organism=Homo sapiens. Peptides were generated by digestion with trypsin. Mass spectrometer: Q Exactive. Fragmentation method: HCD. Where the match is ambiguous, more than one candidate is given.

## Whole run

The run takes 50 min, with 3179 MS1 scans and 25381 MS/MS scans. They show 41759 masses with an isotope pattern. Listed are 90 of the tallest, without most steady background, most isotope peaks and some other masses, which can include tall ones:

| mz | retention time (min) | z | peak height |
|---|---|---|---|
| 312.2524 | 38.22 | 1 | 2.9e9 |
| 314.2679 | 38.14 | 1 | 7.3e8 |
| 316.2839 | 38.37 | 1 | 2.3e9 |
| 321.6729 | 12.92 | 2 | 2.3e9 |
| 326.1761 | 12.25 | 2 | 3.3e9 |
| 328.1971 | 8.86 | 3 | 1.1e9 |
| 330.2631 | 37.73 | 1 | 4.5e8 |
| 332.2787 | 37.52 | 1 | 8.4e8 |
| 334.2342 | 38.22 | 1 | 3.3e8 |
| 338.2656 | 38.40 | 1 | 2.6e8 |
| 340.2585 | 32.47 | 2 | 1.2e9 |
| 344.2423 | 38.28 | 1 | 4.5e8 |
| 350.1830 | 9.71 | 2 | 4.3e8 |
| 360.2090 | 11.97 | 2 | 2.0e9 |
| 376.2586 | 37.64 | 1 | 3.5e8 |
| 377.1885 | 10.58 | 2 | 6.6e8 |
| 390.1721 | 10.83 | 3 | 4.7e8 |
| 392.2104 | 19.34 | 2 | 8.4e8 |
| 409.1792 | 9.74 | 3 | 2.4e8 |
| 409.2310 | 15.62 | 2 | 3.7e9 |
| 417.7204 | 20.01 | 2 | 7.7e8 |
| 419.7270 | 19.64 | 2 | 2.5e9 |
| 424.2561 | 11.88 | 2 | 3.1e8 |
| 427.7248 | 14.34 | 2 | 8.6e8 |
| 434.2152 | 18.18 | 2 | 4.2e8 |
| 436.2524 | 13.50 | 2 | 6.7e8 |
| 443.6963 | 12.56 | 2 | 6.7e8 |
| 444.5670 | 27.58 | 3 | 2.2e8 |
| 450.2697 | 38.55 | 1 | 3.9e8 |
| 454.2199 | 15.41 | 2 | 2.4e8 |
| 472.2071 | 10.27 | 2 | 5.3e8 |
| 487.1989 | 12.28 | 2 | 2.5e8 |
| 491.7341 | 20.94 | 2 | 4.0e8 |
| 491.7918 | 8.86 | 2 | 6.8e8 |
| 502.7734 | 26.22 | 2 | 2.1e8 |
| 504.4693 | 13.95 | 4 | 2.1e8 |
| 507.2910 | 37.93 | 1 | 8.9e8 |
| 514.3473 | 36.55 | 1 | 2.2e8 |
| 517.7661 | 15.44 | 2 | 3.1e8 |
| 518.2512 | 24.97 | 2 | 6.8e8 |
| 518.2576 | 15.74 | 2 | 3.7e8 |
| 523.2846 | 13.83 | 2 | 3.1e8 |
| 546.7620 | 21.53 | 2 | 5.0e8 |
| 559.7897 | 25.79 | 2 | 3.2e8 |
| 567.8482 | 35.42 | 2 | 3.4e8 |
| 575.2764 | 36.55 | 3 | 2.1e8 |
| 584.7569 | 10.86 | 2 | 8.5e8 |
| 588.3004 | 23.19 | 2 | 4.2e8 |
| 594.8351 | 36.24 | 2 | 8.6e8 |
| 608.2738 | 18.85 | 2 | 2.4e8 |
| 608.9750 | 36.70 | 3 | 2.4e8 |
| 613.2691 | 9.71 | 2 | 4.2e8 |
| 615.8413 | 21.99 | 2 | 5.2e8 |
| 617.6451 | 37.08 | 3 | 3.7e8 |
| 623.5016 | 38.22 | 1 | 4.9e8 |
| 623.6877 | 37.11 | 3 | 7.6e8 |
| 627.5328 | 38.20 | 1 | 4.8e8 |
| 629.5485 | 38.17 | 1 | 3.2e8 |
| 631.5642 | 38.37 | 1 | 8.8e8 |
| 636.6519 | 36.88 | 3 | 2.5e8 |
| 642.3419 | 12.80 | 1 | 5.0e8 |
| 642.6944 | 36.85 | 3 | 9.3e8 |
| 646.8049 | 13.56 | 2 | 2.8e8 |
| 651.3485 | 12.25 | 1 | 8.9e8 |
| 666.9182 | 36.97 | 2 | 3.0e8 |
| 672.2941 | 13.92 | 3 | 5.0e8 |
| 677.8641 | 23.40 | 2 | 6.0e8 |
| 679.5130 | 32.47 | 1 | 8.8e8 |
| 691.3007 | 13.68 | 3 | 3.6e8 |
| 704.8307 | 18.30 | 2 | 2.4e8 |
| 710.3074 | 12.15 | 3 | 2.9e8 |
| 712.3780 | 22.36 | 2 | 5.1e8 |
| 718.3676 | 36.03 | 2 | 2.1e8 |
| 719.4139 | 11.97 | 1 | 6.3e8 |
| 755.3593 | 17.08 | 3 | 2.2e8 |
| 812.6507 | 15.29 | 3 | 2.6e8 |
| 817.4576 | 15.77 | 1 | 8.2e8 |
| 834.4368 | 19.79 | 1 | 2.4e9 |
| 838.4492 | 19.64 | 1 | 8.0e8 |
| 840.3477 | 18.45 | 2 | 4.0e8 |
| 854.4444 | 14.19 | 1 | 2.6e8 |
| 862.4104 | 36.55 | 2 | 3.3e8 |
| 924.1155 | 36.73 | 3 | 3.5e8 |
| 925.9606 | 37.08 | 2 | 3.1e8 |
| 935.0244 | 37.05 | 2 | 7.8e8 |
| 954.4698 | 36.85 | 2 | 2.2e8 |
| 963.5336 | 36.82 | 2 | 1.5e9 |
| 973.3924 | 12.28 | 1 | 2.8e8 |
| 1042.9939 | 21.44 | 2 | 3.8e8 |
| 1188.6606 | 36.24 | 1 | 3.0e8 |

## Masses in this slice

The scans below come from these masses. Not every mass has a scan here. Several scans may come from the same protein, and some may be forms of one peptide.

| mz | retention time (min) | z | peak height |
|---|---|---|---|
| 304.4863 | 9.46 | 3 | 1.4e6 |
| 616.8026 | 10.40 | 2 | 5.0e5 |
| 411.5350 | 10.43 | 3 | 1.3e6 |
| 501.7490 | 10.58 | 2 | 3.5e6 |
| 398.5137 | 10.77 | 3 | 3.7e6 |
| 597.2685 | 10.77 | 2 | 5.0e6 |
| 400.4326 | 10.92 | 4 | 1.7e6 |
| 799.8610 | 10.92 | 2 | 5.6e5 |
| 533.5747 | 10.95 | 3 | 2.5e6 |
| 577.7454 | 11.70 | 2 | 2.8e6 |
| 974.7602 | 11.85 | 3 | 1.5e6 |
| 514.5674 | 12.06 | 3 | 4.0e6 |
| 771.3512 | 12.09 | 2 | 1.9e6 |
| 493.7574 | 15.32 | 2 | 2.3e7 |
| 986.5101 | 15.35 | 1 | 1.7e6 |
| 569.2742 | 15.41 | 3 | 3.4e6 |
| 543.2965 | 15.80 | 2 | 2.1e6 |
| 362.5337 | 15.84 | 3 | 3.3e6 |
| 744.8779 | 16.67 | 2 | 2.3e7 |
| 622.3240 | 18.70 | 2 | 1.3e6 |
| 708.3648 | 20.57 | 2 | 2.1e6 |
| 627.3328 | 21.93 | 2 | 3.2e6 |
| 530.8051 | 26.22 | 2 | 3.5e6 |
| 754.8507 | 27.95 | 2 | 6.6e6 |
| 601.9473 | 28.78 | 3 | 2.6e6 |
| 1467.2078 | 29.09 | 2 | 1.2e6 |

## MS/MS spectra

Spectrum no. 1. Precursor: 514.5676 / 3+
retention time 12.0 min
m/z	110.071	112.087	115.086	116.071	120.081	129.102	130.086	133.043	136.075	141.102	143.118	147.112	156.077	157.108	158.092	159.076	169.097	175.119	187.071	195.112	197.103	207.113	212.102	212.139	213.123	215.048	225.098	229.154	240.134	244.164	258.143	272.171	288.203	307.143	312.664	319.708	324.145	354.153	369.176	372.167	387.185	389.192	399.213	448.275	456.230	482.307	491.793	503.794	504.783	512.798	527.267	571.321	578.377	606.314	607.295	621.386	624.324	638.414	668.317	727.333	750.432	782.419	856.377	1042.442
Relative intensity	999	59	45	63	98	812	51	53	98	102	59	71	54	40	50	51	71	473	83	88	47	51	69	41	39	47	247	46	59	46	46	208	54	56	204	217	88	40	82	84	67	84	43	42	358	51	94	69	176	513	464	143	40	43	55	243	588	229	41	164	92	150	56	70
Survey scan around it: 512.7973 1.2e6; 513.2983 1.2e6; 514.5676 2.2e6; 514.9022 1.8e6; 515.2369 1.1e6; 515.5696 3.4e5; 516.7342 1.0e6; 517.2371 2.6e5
Annotation:
ion	m/z
y1	175.12
y3	399.21
y4	456.23
y5	527.27
y6	624.32
y6++	312.66
y7	727.33
y8	856.38
y10	1042.44
b2	225.10
b3	372.17
y1-H2O	157.11
y1-NH3	158.09
y6-H2O	606.31
y6-NH3	607.30
b3-H2O	354.15
b6-H2O	668.32
a2	197.10
internal PA-CO	141.10
internal GE-CO	159.08
internal PA	169.10
internal GE	187.07
Imm-H	110.07
Imm-R-NH3	112.09
Imm-F	120.08
ID: HSFKGEECPAGSHR
Reliability: almost certain, 99%

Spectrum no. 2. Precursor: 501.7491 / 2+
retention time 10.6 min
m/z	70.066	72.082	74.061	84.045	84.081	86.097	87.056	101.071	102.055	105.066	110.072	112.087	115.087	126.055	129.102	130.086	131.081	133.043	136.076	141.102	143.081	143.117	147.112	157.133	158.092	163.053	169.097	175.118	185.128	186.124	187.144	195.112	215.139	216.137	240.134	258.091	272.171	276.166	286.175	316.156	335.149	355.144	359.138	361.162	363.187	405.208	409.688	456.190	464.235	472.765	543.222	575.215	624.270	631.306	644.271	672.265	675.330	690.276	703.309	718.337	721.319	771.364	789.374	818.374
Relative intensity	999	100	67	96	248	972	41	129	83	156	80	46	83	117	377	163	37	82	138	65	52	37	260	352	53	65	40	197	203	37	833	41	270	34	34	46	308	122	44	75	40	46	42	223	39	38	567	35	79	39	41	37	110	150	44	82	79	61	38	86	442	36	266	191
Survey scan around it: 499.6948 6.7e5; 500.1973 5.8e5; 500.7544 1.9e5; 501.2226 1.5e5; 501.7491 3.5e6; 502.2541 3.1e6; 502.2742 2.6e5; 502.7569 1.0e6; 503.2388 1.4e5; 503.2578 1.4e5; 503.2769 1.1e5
Annotation:
ion	m/z
y1	147.11
y3	363.19
y4	464.24
y5	624.27
y6	721.32
y6++	361.16
y7	818.37
y7++	409.69
b2	185.13
y1-H2O	129.10
y1-NH3	130.09
y6-H2O	703.31
a2	157.13
internal AP-CO	141.10
internal AP	169.10
internal PP	195.11
internal PC[+57.0215]	258.09
internal PPC[+57.0215]	355.14
internal PC[+57.0215]T	359.14
internal PPC[+57.0215]T	456.19
internal PPC[+57.0215]TS	543.22
internal PC[+57.0215]TSE	575.22
internal PPC[+57.0215]TSE	672.27
Imm-P	70.07
Imm-T	74.06
Imm-E-H2O	84.05
Imm-K-NH3	84.08
Imm-L/I	86.10
Imm-E	102.06
Imm-C(cam)	133.04
ID: IAPPC[+57.0215]TSEK
Reliability: almost certain, 99%

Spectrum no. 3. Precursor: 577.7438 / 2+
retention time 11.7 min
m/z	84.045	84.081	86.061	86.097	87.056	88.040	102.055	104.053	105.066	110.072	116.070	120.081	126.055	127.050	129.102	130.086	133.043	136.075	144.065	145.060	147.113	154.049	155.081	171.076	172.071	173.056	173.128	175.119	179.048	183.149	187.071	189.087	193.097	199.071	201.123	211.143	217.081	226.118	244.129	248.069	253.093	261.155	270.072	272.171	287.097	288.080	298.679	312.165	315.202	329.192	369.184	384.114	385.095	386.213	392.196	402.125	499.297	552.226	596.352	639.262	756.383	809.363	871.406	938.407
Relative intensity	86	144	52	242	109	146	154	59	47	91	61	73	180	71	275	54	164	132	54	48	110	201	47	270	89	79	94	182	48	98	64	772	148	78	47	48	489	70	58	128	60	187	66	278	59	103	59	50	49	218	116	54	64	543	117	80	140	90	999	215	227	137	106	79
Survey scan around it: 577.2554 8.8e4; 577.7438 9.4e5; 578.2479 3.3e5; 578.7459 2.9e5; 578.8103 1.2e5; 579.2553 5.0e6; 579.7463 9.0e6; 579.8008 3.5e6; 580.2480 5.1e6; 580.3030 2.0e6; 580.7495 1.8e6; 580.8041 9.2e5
Annotation:
ion	m/z
y1	147.11
y2	261.16
y3	392.20
y4	552.23
y5	639.26
y7	809.36
y8	938.41
b2	217.08
y1-H2O	129.10
y1-NH3	130.09
y2-NH3	244.13
b2-H2O	199.07
a2	189.09
Imm-E-H2O	84.05
Imm-K-NH3	84.08
Imm-L/I	86.10
Imm-N	87.06
Imm-E	102.06
Imm-M	104.05
Imm-C(cam)	133.04
ID: SEEGLSC[+57.0215]MNK
Reliability: almost certain, 99%

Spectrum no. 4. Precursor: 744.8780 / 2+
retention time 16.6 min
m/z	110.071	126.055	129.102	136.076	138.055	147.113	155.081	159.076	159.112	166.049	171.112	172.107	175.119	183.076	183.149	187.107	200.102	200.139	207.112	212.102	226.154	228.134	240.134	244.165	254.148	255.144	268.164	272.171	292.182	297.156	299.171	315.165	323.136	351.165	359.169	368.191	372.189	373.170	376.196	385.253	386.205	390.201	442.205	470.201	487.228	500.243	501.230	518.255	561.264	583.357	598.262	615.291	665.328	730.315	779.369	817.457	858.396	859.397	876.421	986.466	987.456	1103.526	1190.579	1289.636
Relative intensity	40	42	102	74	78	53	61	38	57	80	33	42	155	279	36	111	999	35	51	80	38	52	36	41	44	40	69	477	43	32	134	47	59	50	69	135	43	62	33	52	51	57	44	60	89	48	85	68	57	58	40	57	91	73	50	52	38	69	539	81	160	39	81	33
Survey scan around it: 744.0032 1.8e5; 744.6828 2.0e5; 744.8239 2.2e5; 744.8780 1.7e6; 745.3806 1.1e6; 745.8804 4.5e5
Annotation:
ion	m/z
y1	147.11
y3	390.20
y4	518.26
y5	665.33
y6	779.37
y7	876.42
y10	1190.58
y11	1289.64
b2	200.10
b3	299.17
b4	386.21
y1-H2O	129.10
y3-H2O	372.19
y3-NH3	373.17
y4-H2O	500.24
y4-NH3	501.23
y7-H2O	858.40
y7-NH3	859.40
y8-H2O	986.47
y8-NH3	987.46
b2-NH3	183.08
b4-H2O	368.19
a2	172.11
internal VS-CO	159.11
internal VS	187.11
internal QV-CO	200.14
internal PN	212.10
internal QV	228.13
internal QVS-H2O	297.16
internal QVS	315.17
internal PNF	359.17
internal QPNF	487.23
internal PNFQQ	615.29
internal PNFQQD	730.32
ID: AQVSVQPNFQQDK
Reliability: almost certain, 99%

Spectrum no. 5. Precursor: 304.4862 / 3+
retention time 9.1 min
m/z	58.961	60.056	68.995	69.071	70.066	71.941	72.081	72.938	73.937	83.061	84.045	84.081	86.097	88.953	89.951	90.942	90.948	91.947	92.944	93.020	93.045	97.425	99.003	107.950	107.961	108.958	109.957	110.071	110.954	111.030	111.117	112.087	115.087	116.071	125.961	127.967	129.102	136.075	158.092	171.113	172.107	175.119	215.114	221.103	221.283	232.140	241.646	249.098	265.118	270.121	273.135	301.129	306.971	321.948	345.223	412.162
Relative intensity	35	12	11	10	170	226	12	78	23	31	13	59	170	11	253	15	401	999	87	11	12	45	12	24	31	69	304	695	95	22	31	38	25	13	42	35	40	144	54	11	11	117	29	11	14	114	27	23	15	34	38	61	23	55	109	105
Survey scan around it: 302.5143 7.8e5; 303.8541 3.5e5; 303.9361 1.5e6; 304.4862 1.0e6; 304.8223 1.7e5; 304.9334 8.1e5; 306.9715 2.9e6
Annotation:
ion	m/z
y1	175.12
y2	232.14
y3	345.22
y4++	241.65
b2	301.13
y1-NH3	158.09
y2-NH3	215.11
b3-H2O	412.16
a2	273.14
Imm-E-H2O	84.05
Imm-L/I	86.10
Imm-H	110.07
Imm-R-NH3	112.09
Imm-Y	136.08
ID: HYEHLGR
Reliability: almost certain, 98%

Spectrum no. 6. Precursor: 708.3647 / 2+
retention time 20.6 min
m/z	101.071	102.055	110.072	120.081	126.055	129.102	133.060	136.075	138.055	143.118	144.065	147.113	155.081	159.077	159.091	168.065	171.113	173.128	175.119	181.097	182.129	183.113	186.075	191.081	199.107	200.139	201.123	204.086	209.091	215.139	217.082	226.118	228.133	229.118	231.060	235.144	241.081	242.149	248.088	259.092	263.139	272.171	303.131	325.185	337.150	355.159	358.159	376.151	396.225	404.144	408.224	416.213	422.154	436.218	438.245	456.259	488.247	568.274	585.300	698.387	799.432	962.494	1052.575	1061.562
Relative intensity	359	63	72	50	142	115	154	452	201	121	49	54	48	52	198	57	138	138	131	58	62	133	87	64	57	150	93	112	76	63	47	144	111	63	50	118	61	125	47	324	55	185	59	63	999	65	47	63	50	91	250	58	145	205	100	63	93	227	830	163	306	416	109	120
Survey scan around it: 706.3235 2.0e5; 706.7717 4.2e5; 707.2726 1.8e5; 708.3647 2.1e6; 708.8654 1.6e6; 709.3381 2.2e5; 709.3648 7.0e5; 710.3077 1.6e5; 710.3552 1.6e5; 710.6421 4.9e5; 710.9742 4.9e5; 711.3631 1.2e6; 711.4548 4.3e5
Annotation:
ion	m/z
y4	488.25
y5	585.30
y6	698.39
y7	799.43
y8	962.49
y9	1061.56
b3	355.16
y5-NH3	568.27
b2-H2O	209.09
b3-H2O	337.15
b4-H2O	436.22
a1	102.06
a2	199.11
internal QV-CO	200.14
internal TL	215.14
internal PQ	226.12
internal QV	228.13
internal VY-CO	235.14
internal VY	263.14
internal PQV	325.19
internal PPSR	438.25
Imm-Q	101.07
Imm-Y	136.08
ID: EPQVYTLPPSRE
Reliability: almost certain, 99%

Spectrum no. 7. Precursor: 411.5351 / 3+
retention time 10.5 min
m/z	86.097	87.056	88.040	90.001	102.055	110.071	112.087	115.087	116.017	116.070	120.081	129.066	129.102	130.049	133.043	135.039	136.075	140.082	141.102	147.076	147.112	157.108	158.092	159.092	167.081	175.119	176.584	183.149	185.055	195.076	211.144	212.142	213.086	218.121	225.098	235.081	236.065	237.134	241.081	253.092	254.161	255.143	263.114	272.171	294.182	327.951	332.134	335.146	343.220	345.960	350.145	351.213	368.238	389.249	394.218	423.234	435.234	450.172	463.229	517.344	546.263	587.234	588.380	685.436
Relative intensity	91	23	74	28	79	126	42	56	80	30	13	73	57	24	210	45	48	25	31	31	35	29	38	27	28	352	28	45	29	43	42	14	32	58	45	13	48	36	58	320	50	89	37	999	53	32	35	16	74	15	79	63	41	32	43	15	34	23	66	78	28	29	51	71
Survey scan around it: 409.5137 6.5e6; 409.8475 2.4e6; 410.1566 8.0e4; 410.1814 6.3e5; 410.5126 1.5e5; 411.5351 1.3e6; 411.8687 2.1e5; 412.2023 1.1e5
Annotation:
ion	m/z
y1	147.11
y4	517.34
y5	588.38
y6	685.44
y6++	343.22
y7++	423.23
y1-H2O	129.10
b2-H2O	241.08
a1	102.06
Imm-L/I	86.10
Imm-R-NH3	112.09
Imm-C(cam)	133.04
ID: EEEC[+57.0215]PATLRK
Reliability: highly likely, 85%
Alternatives: something unlisted (less likely, 15%)

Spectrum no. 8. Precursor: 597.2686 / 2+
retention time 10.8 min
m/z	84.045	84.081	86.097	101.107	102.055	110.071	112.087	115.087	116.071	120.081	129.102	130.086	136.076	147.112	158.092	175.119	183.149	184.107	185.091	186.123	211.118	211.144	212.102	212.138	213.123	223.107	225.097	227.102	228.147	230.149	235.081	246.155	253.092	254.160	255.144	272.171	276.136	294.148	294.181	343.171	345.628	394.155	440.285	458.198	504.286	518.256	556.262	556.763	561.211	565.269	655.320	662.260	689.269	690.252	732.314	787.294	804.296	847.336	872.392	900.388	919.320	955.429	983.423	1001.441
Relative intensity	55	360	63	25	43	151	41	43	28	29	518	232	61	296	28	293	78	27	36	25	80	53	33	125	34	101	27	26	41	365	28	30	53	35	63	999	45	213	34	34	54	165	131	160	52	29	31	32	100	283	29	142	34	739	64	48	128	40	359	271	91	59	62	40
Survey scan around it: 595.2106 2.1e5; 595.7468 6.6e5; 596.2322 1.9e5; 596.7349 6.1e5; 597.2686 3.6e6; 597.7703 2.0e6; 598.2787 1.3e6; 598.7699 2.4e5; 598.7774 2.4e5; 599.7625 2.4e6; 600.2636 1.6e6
Annotation:
ion	m/z
y1	147.11
y2	294.15
y4	504.29
b2	228.15
b3	343.17
b4	458.20
b5	561.21
b6	690.25
b6++	345.63
b7	787.29
b7++	394.16
b8	900.39
y1-H2O	129.10
y1-NH3	130.09
y2-CH4SO	230.15
y2-H2O	276.14
y4-CH4SO	440.29
b2-NH3	211.12
b9-CH4SO	983.42
a6	662.26
a8	872.39
parent-CH4SO++	565.27
Imm-E-H2O	84.05
Imm-K-NH3	84.08
Imm-L/I	86.10
Imm-K	101.11
Imm-E	102.06
Imm-R-NH3	112.09
ID: ARDDCEPLM[+15.9949]K
Reliability: almost certain, 99%

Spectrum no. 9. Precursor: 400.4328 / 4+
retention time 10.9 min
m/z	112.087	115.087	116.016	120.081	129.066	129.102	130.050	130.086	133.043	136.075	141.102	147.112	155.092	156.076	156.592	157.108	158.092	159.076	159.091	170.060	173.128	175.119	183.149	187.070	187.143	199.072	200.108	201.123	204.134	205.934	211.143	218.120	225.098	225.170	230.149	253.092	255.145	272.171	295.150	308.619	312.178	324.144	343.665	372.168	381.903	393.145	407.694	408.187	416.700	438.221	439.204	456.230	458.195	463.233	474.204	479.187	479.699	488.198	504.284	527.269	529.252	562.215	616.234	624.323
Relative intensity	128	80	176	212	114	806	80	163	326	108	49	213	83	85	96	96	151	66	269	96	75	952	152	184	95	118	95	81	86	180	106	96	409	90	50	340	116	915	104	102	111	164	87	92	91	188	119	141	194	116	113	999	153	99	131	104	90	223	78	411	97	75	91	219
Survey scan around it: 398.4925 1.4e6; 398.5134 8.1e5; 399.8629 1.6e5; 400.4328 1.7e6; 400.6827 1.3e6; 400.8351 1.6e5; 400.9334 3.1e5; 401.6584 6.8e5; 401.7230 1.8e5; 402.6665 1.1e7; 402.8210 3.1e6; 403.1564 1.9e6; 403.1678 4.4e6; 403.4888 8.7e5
Compared with scan 1, this peptide measures about 57.02 Da heavier. The peaks in common include scan 1's b2, b3, y1, y4, y5 and y6.
Annotation:
ion	m/z
y1	175.12
y2	312.18
y2++	156.59
y3++	200.11
y4	456.23
y5	527.27
y6	624.32
b2	225.10
b3	372.17
b6++	343.67
b7++	408.19
b8++	488.20
y1-H2O	157.11
y1-NH3	158.09
y2-NH3	295.15
y4-H2O	438.22
y4-NH3	439.20
Imm-R-NH3	112.09
Imm-F	120.08
Imm-C(cam)	133.04
ID: HSFKGEEC[+57.0215]PAGSHR
Reliability: almost certain, 99%

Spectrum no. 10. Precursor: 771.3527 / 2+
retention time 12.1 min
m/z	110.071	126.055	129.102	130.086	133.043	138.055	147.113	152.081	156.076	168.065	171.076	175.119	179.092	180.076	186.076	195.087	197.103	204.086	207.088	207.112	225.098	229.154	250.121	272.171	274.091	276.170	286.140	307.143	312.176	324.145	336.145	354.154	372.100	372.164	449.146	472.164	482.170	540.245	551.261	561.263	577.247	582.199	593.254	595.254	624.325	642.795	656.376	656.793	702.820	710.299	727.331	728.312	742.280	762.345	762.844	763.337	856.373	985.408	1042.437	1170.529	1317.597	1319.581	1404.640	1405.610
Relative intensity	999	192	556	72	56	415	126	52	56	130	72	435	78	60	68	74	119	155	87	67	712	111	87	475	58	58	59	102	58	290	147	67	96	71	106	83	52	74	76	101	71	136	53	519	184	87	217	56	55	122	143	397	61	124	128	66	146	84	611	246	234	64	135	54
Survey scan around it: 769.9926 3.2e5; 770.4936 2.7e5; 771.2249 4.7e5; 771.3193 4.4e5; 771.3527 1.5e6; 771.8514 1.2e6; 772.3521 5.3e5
Same neutral mass as scan 1, at another charge and at about the same time. Recurring here: scan 1's b2, b3, y1, y6, y7, y8 and y10.
Annotation:
ion	m/z
y1	175.12
y2	312.18
y6	624.33
y7	727.33
y8	856.37
y9	985.41
y10	1042.44
y11	1170.53
y12	1317.60
y13	1404.64
y13++	702.82
b2	225.10
b3	372.16
y7-NH3	710.30
y11-NH3++	577.25
b2-H2O	207.09
b3-H2O	354.15
a2	197.10
parent-H2O++	762.35
parent-NH3++	762.84
internal FK	276.17
Imm-H	110.07
ID: HSFKGEECPAGSHR
Reliability: almost certain, 99%

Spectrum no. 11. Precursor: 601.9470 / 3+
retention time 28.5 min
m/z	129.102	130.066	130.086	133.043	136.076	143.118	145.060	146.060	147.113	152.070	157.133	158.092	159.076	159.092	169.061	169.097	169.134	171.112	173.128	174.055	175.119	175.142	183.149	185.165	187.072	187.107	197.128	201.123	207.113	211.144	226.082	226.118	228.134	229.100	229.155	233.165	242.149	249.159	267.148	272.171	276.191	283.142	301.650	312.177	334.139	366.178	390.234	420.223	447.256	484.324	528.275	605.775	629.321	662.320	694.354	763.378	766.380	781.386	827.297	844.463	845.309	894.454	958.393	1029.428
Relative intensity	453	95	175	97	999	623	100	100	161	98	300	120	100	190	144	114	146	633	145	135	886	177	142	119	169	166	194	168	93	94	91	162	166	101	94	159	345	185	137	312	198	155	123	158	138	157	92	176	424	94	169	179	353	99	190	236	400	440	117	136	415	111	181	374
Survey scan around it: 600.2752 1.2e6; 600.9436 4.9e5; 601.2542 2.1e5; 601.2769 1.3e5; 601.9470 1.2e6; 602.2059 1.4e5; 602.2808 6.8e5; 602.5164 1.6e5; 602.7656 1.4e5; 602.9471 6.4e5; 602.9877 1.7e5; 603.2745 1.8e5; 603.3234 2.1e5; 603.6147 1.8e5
Annotation:
ion	m/z
y1	175.12
y2	312.18
y4	528.28
y5	629.32
y6	766.38
y7	894.45
y10++	605.78
y11++	662.32
b2	187.07
b3	334.14
y1-NH3	158.09
b2-H2O	169.06
a2	159.08
ID: EGFFLSDNQHTCIHR
Reliability: almost certain, 99%

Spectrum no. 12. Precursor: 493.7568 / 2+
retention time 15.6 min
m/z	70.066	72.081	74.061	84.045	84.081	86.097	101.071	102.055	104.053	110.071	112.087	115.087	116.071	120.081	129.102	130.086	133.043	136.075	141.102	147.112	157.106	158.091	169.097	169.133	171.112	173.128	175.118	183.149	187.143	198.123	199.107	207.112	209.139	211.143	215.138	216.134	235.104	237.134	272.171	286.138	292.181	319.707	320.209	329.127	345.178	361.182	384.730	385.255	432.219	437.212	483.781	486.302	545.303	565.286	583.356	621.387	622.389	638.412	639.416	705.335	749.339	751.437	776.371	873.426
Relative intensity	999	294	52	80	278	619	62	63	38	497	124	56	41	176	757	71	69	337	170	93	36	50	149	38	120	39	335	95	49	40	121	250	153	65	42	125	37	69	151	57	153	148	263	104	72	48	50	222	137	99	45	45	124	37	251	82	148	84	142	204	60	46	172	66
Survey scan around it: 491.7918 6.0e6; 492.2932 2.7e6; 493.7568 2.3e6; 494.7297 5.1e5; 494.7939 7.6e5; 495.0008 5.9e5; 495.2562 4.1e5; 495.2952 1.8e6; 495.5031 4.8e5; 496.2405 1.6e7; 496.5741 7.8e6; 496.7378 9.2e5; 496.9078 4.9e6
Annotation:
ion	m/z
y1	175.12
y3	361.18
y4	432.22
y5	545.30
y6	705.34
y7	776.37
y8	873.43
y8++	437.21
b2	211.14
y1-H2O	157.11
y1-NH3	158.09
a2	183.15
internal PAC[+57.0215]	329.13
Imm-P	70.07
Imm-E-H2O	84.05
Imm-L/I	86.10
Imm-E	102.06
Imm-R-NH3	112.09
Imm-C(cam)	133.04
ID: IPAC[+57.0215]IAGER
Reliability: almost certain, 99%

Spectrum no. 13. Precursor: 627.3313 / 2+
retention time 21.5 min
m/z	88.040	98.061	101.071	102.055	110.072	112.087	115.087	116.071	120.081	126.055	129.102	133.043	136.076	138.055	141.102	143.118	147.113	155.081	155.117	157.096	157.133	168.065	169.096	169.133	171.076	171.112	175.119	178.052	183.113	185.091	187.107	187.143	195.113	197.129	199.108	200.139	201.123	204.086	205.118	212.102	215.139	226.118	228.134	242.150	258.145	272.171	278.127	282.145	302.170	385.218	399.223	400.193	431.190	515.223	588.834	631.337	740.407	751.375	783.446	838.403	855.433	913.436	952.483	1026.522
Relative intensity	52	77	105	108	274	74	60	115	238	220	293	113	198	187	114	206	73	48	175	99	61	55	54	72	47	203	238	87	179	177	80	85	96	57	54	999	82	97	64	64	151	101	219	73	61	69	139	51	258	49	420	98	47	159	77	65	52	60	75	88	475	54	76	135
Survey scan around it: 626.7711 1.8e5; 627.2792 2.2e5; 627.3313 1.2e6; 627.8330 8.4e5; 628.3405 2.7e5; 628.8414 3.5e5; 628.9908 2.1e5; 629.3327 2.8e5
Annotation:
ion	m/z
y2	205.12
y3	302.17
y4	399.22
y8	913.44
y9	1026.52
b2	228.13
b6	740.41
b7	855.43
b8	952.48
y2-H2O	187.11
b7-NH3	838.40
a2	200.14
internal PPS	282.15
internal LDR	385.22
internal DRQ	400.19
internal DRQD	515.22
Imm-D	88.04
Imm-Q	101.07
Imm-R-NH3	112.09
ID: NILDRQDPPSV
Reliability: almost certain, 99%

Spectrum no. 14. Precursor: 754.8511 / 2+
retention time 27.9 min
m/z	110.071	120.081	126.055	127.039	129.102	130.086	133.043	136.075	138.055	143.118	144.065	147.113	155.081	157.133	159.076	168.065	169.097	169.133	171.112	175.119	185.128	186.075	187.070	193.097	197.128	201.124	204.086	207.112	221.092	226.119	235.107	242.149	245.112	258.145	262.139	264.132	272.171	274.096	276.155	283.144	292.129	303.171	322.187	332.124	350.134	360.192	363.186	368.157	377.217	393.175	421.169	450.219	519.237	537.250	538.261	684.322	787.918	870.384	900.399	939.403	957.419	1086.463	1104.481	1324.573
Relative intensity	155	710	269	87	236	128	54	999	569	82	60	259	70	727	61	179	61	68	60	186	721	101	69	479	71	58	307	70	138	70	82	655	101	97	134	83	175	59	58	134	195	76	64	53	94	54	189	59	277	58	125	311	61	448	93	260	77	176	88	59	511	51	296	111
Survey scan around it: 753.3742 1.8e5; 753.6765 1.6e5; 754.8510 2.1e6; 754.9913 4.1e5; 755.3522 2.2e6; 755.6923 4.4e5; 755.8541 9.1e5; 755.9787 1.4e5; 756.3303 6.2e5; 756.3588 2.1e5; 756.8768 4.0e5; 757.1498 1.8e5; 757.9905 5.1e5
Annotation:
ion	m/z
y1	147.11
y2	262.14
y3	363.19
y4	450.22
y5	537.25
y6	684.32
y8	870.38
y9	957.42
y10	1104.48
y12	1324.57
b2	185.13
b3	242.15
y1-H2O	129.10
y1-NH3	130.09
y2-NH3	245.11
y5-H2O	519.24
y9-H2O	939.40
y10-H2O	1086.46
a2	157.13
internal DA-CO	159.08
internal DA	187.07
internal GY-CO	193.10
internal FS-CO	207.11
internal GY	221.09
internal FS	235.11
internal AGY	292.13
internal FSD-H2O	332.12
internal FSD	350.13
internal GYF	368.16
internal AFSS	393.18
internal FSDA	421.17
Imm-F	120.08
Imm-Y	136.08
ID: LAGYFSDAFSSTDK
Reliability: almost certain, 99%

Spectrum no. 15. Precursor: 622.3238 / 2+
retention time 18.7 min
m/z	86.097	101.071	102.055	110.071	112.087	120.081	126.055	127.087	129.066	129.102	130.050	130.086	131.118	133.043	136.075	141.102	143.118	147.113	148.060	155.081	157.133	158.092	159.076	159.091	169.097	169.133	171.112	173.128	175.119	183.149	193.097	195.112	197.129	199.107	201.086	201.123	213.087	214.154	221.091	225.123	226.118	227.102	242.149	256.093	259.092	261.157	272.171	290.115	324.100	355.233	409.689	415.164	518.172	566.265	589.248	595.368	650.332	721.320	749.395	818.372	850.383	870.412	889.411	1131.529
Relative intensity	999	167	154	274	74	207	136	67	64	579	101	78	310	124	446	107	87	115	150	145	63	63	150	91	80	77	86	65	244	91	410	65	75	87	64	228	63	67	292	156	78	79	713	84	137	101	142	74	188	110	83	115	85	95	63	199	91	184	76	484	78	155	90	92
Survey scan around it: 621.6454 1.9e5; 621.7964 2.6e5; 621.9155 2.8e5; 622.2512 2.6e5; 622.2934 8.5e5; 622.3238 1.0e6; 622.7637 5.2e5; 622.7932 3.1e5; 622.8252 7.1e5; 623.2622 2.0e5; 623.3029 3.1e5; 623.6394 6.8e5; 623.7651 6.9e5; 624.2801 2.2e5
Relative to scan 2, this peptide measures about 241.15 Da heavier. Recurring here: scan 2's y1, y6, y7 and y7++.
Annotation:
ion	m/z
y1	147.11
y6	721.32
y7	818.37
y7++	409.69
y8	889.41
b2	242.15
b3	355.23
y1-H2O	129.10
y1-NH3	130.09
b2-NH3	225.12
a2	214.15
Imm-L/I	86.10
Imm-Q	101.07
Imm-E	102.06
Imm-C(cam)	133.04
ID: LQIAPPC[+57.0215]TSEK
Reliability: almost certain, 99%

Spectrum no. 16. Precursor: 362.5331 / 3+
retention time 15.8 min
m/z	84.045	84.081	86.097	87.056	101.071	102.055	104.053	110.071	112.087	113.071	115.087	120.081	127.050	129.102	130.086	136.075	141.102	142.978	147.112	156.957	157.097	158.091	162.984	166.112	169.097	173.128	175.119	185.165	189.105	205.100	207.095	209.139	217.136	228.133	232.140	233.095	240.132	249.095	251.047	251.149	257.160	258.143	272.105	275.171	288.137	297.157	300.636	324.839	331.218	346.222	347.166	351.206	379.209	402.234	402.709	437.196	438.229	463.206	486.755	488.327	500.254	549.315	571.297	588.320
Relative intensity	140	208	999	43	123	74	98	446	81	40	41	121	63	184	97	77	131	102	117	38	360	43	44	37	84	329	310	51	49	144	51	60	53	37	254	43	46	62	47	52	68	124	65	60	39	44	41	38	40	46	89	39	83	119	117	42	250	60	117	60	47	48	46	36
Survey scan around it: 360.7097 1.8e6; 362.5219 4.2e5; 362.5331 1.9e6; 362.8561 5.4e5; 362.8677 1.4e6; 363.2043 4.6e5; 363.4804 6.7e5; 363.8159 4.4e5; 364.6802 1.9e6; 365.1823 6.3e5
Annotation:
ion	m/z
y1	175.12
y2	331.22
y2++	166.11
y5	588.32
y6++	351.21
y7++	402.71
y8++	438.23
y9++	486.76
y9+++	324.84
y1-NH3	158.09
y4-NH3	500.25
y5-NH3	571.30
internal PAC	272.11
internal ACI	288.14
Imm-E-H2O	84.05
Imm-L/I	86.10
Imm-E	102.06
Imm-R-NH3	112.09
ID: IPACIAGERR
Reliability: almost certain, 99%

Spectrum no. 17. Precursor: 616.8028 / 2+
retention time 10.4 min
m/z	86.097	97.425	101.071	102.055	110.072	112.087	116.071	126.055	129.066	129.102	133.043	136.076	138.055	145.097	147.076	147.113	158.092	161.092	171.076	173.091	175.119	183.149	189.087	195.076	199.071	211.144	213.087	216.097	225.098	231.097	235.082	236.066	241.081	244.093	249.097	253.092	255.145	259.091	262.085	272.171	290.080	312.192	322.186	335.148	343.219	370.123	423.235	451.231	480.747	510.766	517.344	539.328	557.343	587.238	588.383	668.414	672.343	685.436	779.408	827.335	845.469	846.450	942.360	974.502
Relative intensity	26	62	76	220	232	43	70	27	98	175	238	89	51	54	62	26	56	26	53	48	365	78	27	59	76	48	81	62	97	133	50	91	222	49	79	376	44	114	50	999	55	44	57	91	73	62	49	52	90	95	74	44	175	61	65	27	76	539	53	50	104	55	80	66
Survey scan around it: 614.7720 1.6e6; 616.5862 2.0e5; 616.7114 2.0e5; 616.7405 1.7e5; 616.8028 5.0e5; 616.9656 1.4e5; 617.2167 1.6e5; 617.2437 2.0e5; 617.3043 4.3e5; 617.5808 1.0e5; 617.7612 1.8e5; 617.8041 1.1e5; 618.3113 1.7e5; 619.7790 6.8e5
Same neutral mass as scan 7, in a different charge state and at about the same time. Recurring here: scan 7's y1, y4, y5, y6, y6++ and y7++.
Annotation:
ion	m/z
y1	147.11
y4	517.34
y5	588.38
y6	685.44
y6++	343.22
y7	845.47
y7++	423.24
y8	974.50
b2	259.09
y1-H2O	129.10
y6-NH3	668.41
b2-H2O	241.08
b3-H2O	370.12
a1	102.06
a2	231.10
internal PATLR	539.33
Imm-L/I	86.10
Imm-R-NH3	112.09
Imm-C(cam)	133.04
ID: EEEC[+57.0215]PATLRK
Reliability: almost certain, 99%

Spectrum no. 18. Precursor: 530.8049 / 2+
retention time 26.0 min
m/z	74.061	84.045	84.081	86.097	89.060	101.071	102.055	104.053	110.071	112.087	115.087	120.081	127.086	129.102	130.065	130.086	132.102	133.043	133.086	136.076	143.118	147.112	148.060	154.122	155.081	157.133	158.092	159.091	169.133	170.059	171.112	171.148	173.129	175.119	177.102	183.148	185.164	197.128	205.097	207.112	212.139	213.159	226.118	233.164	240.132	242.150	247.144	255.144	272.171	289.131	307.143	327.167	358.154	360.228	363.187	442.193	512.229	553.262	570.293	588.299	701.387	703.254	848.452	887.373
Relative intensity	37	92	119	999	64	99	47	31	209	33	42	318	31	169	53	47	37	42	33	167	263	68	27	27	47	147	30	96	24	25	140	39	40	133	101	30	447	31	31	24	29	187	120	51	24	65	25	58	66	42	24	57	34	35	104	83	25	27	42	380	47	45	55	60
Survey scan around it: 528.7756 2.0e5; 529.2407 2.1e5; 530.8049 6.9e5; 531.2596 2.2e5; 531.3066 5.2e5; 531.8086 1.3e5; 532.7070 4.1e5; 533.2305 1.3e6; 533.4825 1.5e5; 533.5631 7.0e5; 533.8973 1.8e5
Annotation:
ion	m/z
y1	147.11
y3	363.19
y5	588.30
y6	701.39
y7	848.45
b2	213.16
b3	360.23
y1-H2O	129.10
y1-NH3	130.09
y5-H2O	570.29
a2	185.16
internal PQ	226.12
internal VF	247.14
internal PQT	327.17
internal PQTD	442.19
Imm-T	74.06
Imm-Q-NH3	84.05
Imm-K-NH3	84.08
Imm-L/I	86.10
Imm-Q	101.07
Imm-F	120.08
ID: IVFLPQTDK
Reliability: almost certain, 98%

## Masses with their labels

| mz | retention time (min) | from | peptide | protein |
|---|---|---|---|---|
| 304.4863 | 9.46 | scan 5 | HYEHLGR | TNFRSF11A |
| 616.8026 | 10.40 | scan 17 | EEEC[+57.0215]PATLRK | AZGP1 |
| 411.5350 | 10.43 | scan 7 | EEEC[+57.0215]PATLRK | AZGP1 |
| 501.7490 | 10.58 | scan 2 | IAPPC[+57.0215]TSEK | TNFRSF11A |
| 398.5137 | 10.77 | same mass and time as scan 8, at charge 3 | ARDDCEPLM[+15.9949]K | SFRP4 |
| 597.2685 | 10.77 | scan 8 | ARDDCEPLM[+15.9949]K | SFRP4 |
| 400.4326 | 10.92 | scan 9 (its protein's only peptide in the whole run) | HSFKGEEC[+57.0215]PAGSHR | TNFRSF10C (rests on one peptide) |
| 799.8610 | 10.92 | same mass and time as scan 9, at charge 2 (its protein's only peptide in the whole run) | HSFKGEEC[+57.0215]PAGSHR | TNFRSF10C (rests on one peptide) |
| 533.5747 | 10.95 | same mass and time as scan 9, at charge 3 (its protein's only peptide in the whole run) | HSFKGEEC[+57.0215]PAGSHR | TNFRSF10C (rests on one peptide) |
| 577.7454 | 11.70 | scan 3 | SEEGLSC[+57.0215]MNK | SCUBE2 |
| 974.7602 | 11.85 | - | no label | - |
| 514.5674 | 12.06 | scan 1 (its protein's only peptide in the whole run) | HSFKGEECPAGSHR | TNFRSF10C (rests on one peptide) |
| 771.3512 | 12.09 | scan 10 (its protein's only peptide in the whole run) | HSFKGEECPAGSHR | TNFRSF10C (rests on one peptide) |
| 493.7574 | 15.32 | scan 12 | IPAC[+57.0215]IAGER | DEFA3 (or a close relative) |
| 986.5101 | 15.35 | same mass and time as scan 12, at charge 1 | IPAC[+57.0215]IAGER | DEFA3 (or a close relative) |
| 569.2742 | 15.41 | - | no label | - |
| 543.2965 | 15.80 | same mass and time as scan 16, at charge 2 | IPACIAGERR | DEFA3 (or a close relative) |
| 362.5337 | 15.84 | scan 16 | IPACIAGERR | DEFA3 (or a close relative) |
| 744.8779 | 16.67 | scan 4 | AQVSVQPNFQQDK | PTGDS |
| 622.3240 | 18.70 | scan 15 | LQIAPPC[+57.0215]TSEK | TNFRSF11A |
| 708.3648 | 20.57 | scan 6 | EPQVYTLPPSRE | IGHG2 (or a close relative) |
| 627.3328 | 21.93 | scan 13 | NILDRQDPPSV | AZGP1 |
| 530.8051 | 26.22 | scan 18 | IVFLPQTDK | PTGDS |
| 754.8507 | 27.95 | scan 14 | LAGYFSDAFSSTDK | TNFRSF11A |
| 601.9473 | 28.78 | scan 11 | EGFFLSDNQHTCIHR | SCUBE2 |
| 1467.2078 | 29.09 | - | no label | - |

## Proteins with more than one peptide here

- Scans 2, 5, 14 and 15: 4 peptides of Tumor necrosis factor receptor superfamily member 11A (TNFRSF11A, Q9Y6Q6). These scans cover residues 28-45 and 155-168 of its 616 residues.
- Scans 3 and 11: 2 peptides of Signal peptide, CUB and EGF-like domain-containing protein 2 (SCUBE2, Q9NQ36). These scans cover residues 156-180 of its 999 residues.
- Scans 4 and 18: 2 peptides of Prostaglandin-H2 D-isomerase (PTGDS, P41222). These scans cover residues 26-38 and 177-185 of its 190 residues.
- Scans 7, 13 and 17: 2 peptides of Zinc-alpha-2-glycoprotein (AZGP1, P25311). These scans cover residues 183-192 and 199-209 of its 298 residues.
- Scans 12 and 16: 2 peptides of Neutrophil defensin 3 (DEFA3, P59666). These scans cover residues 70-79 of its 94 residues. Each could also come from a close relative.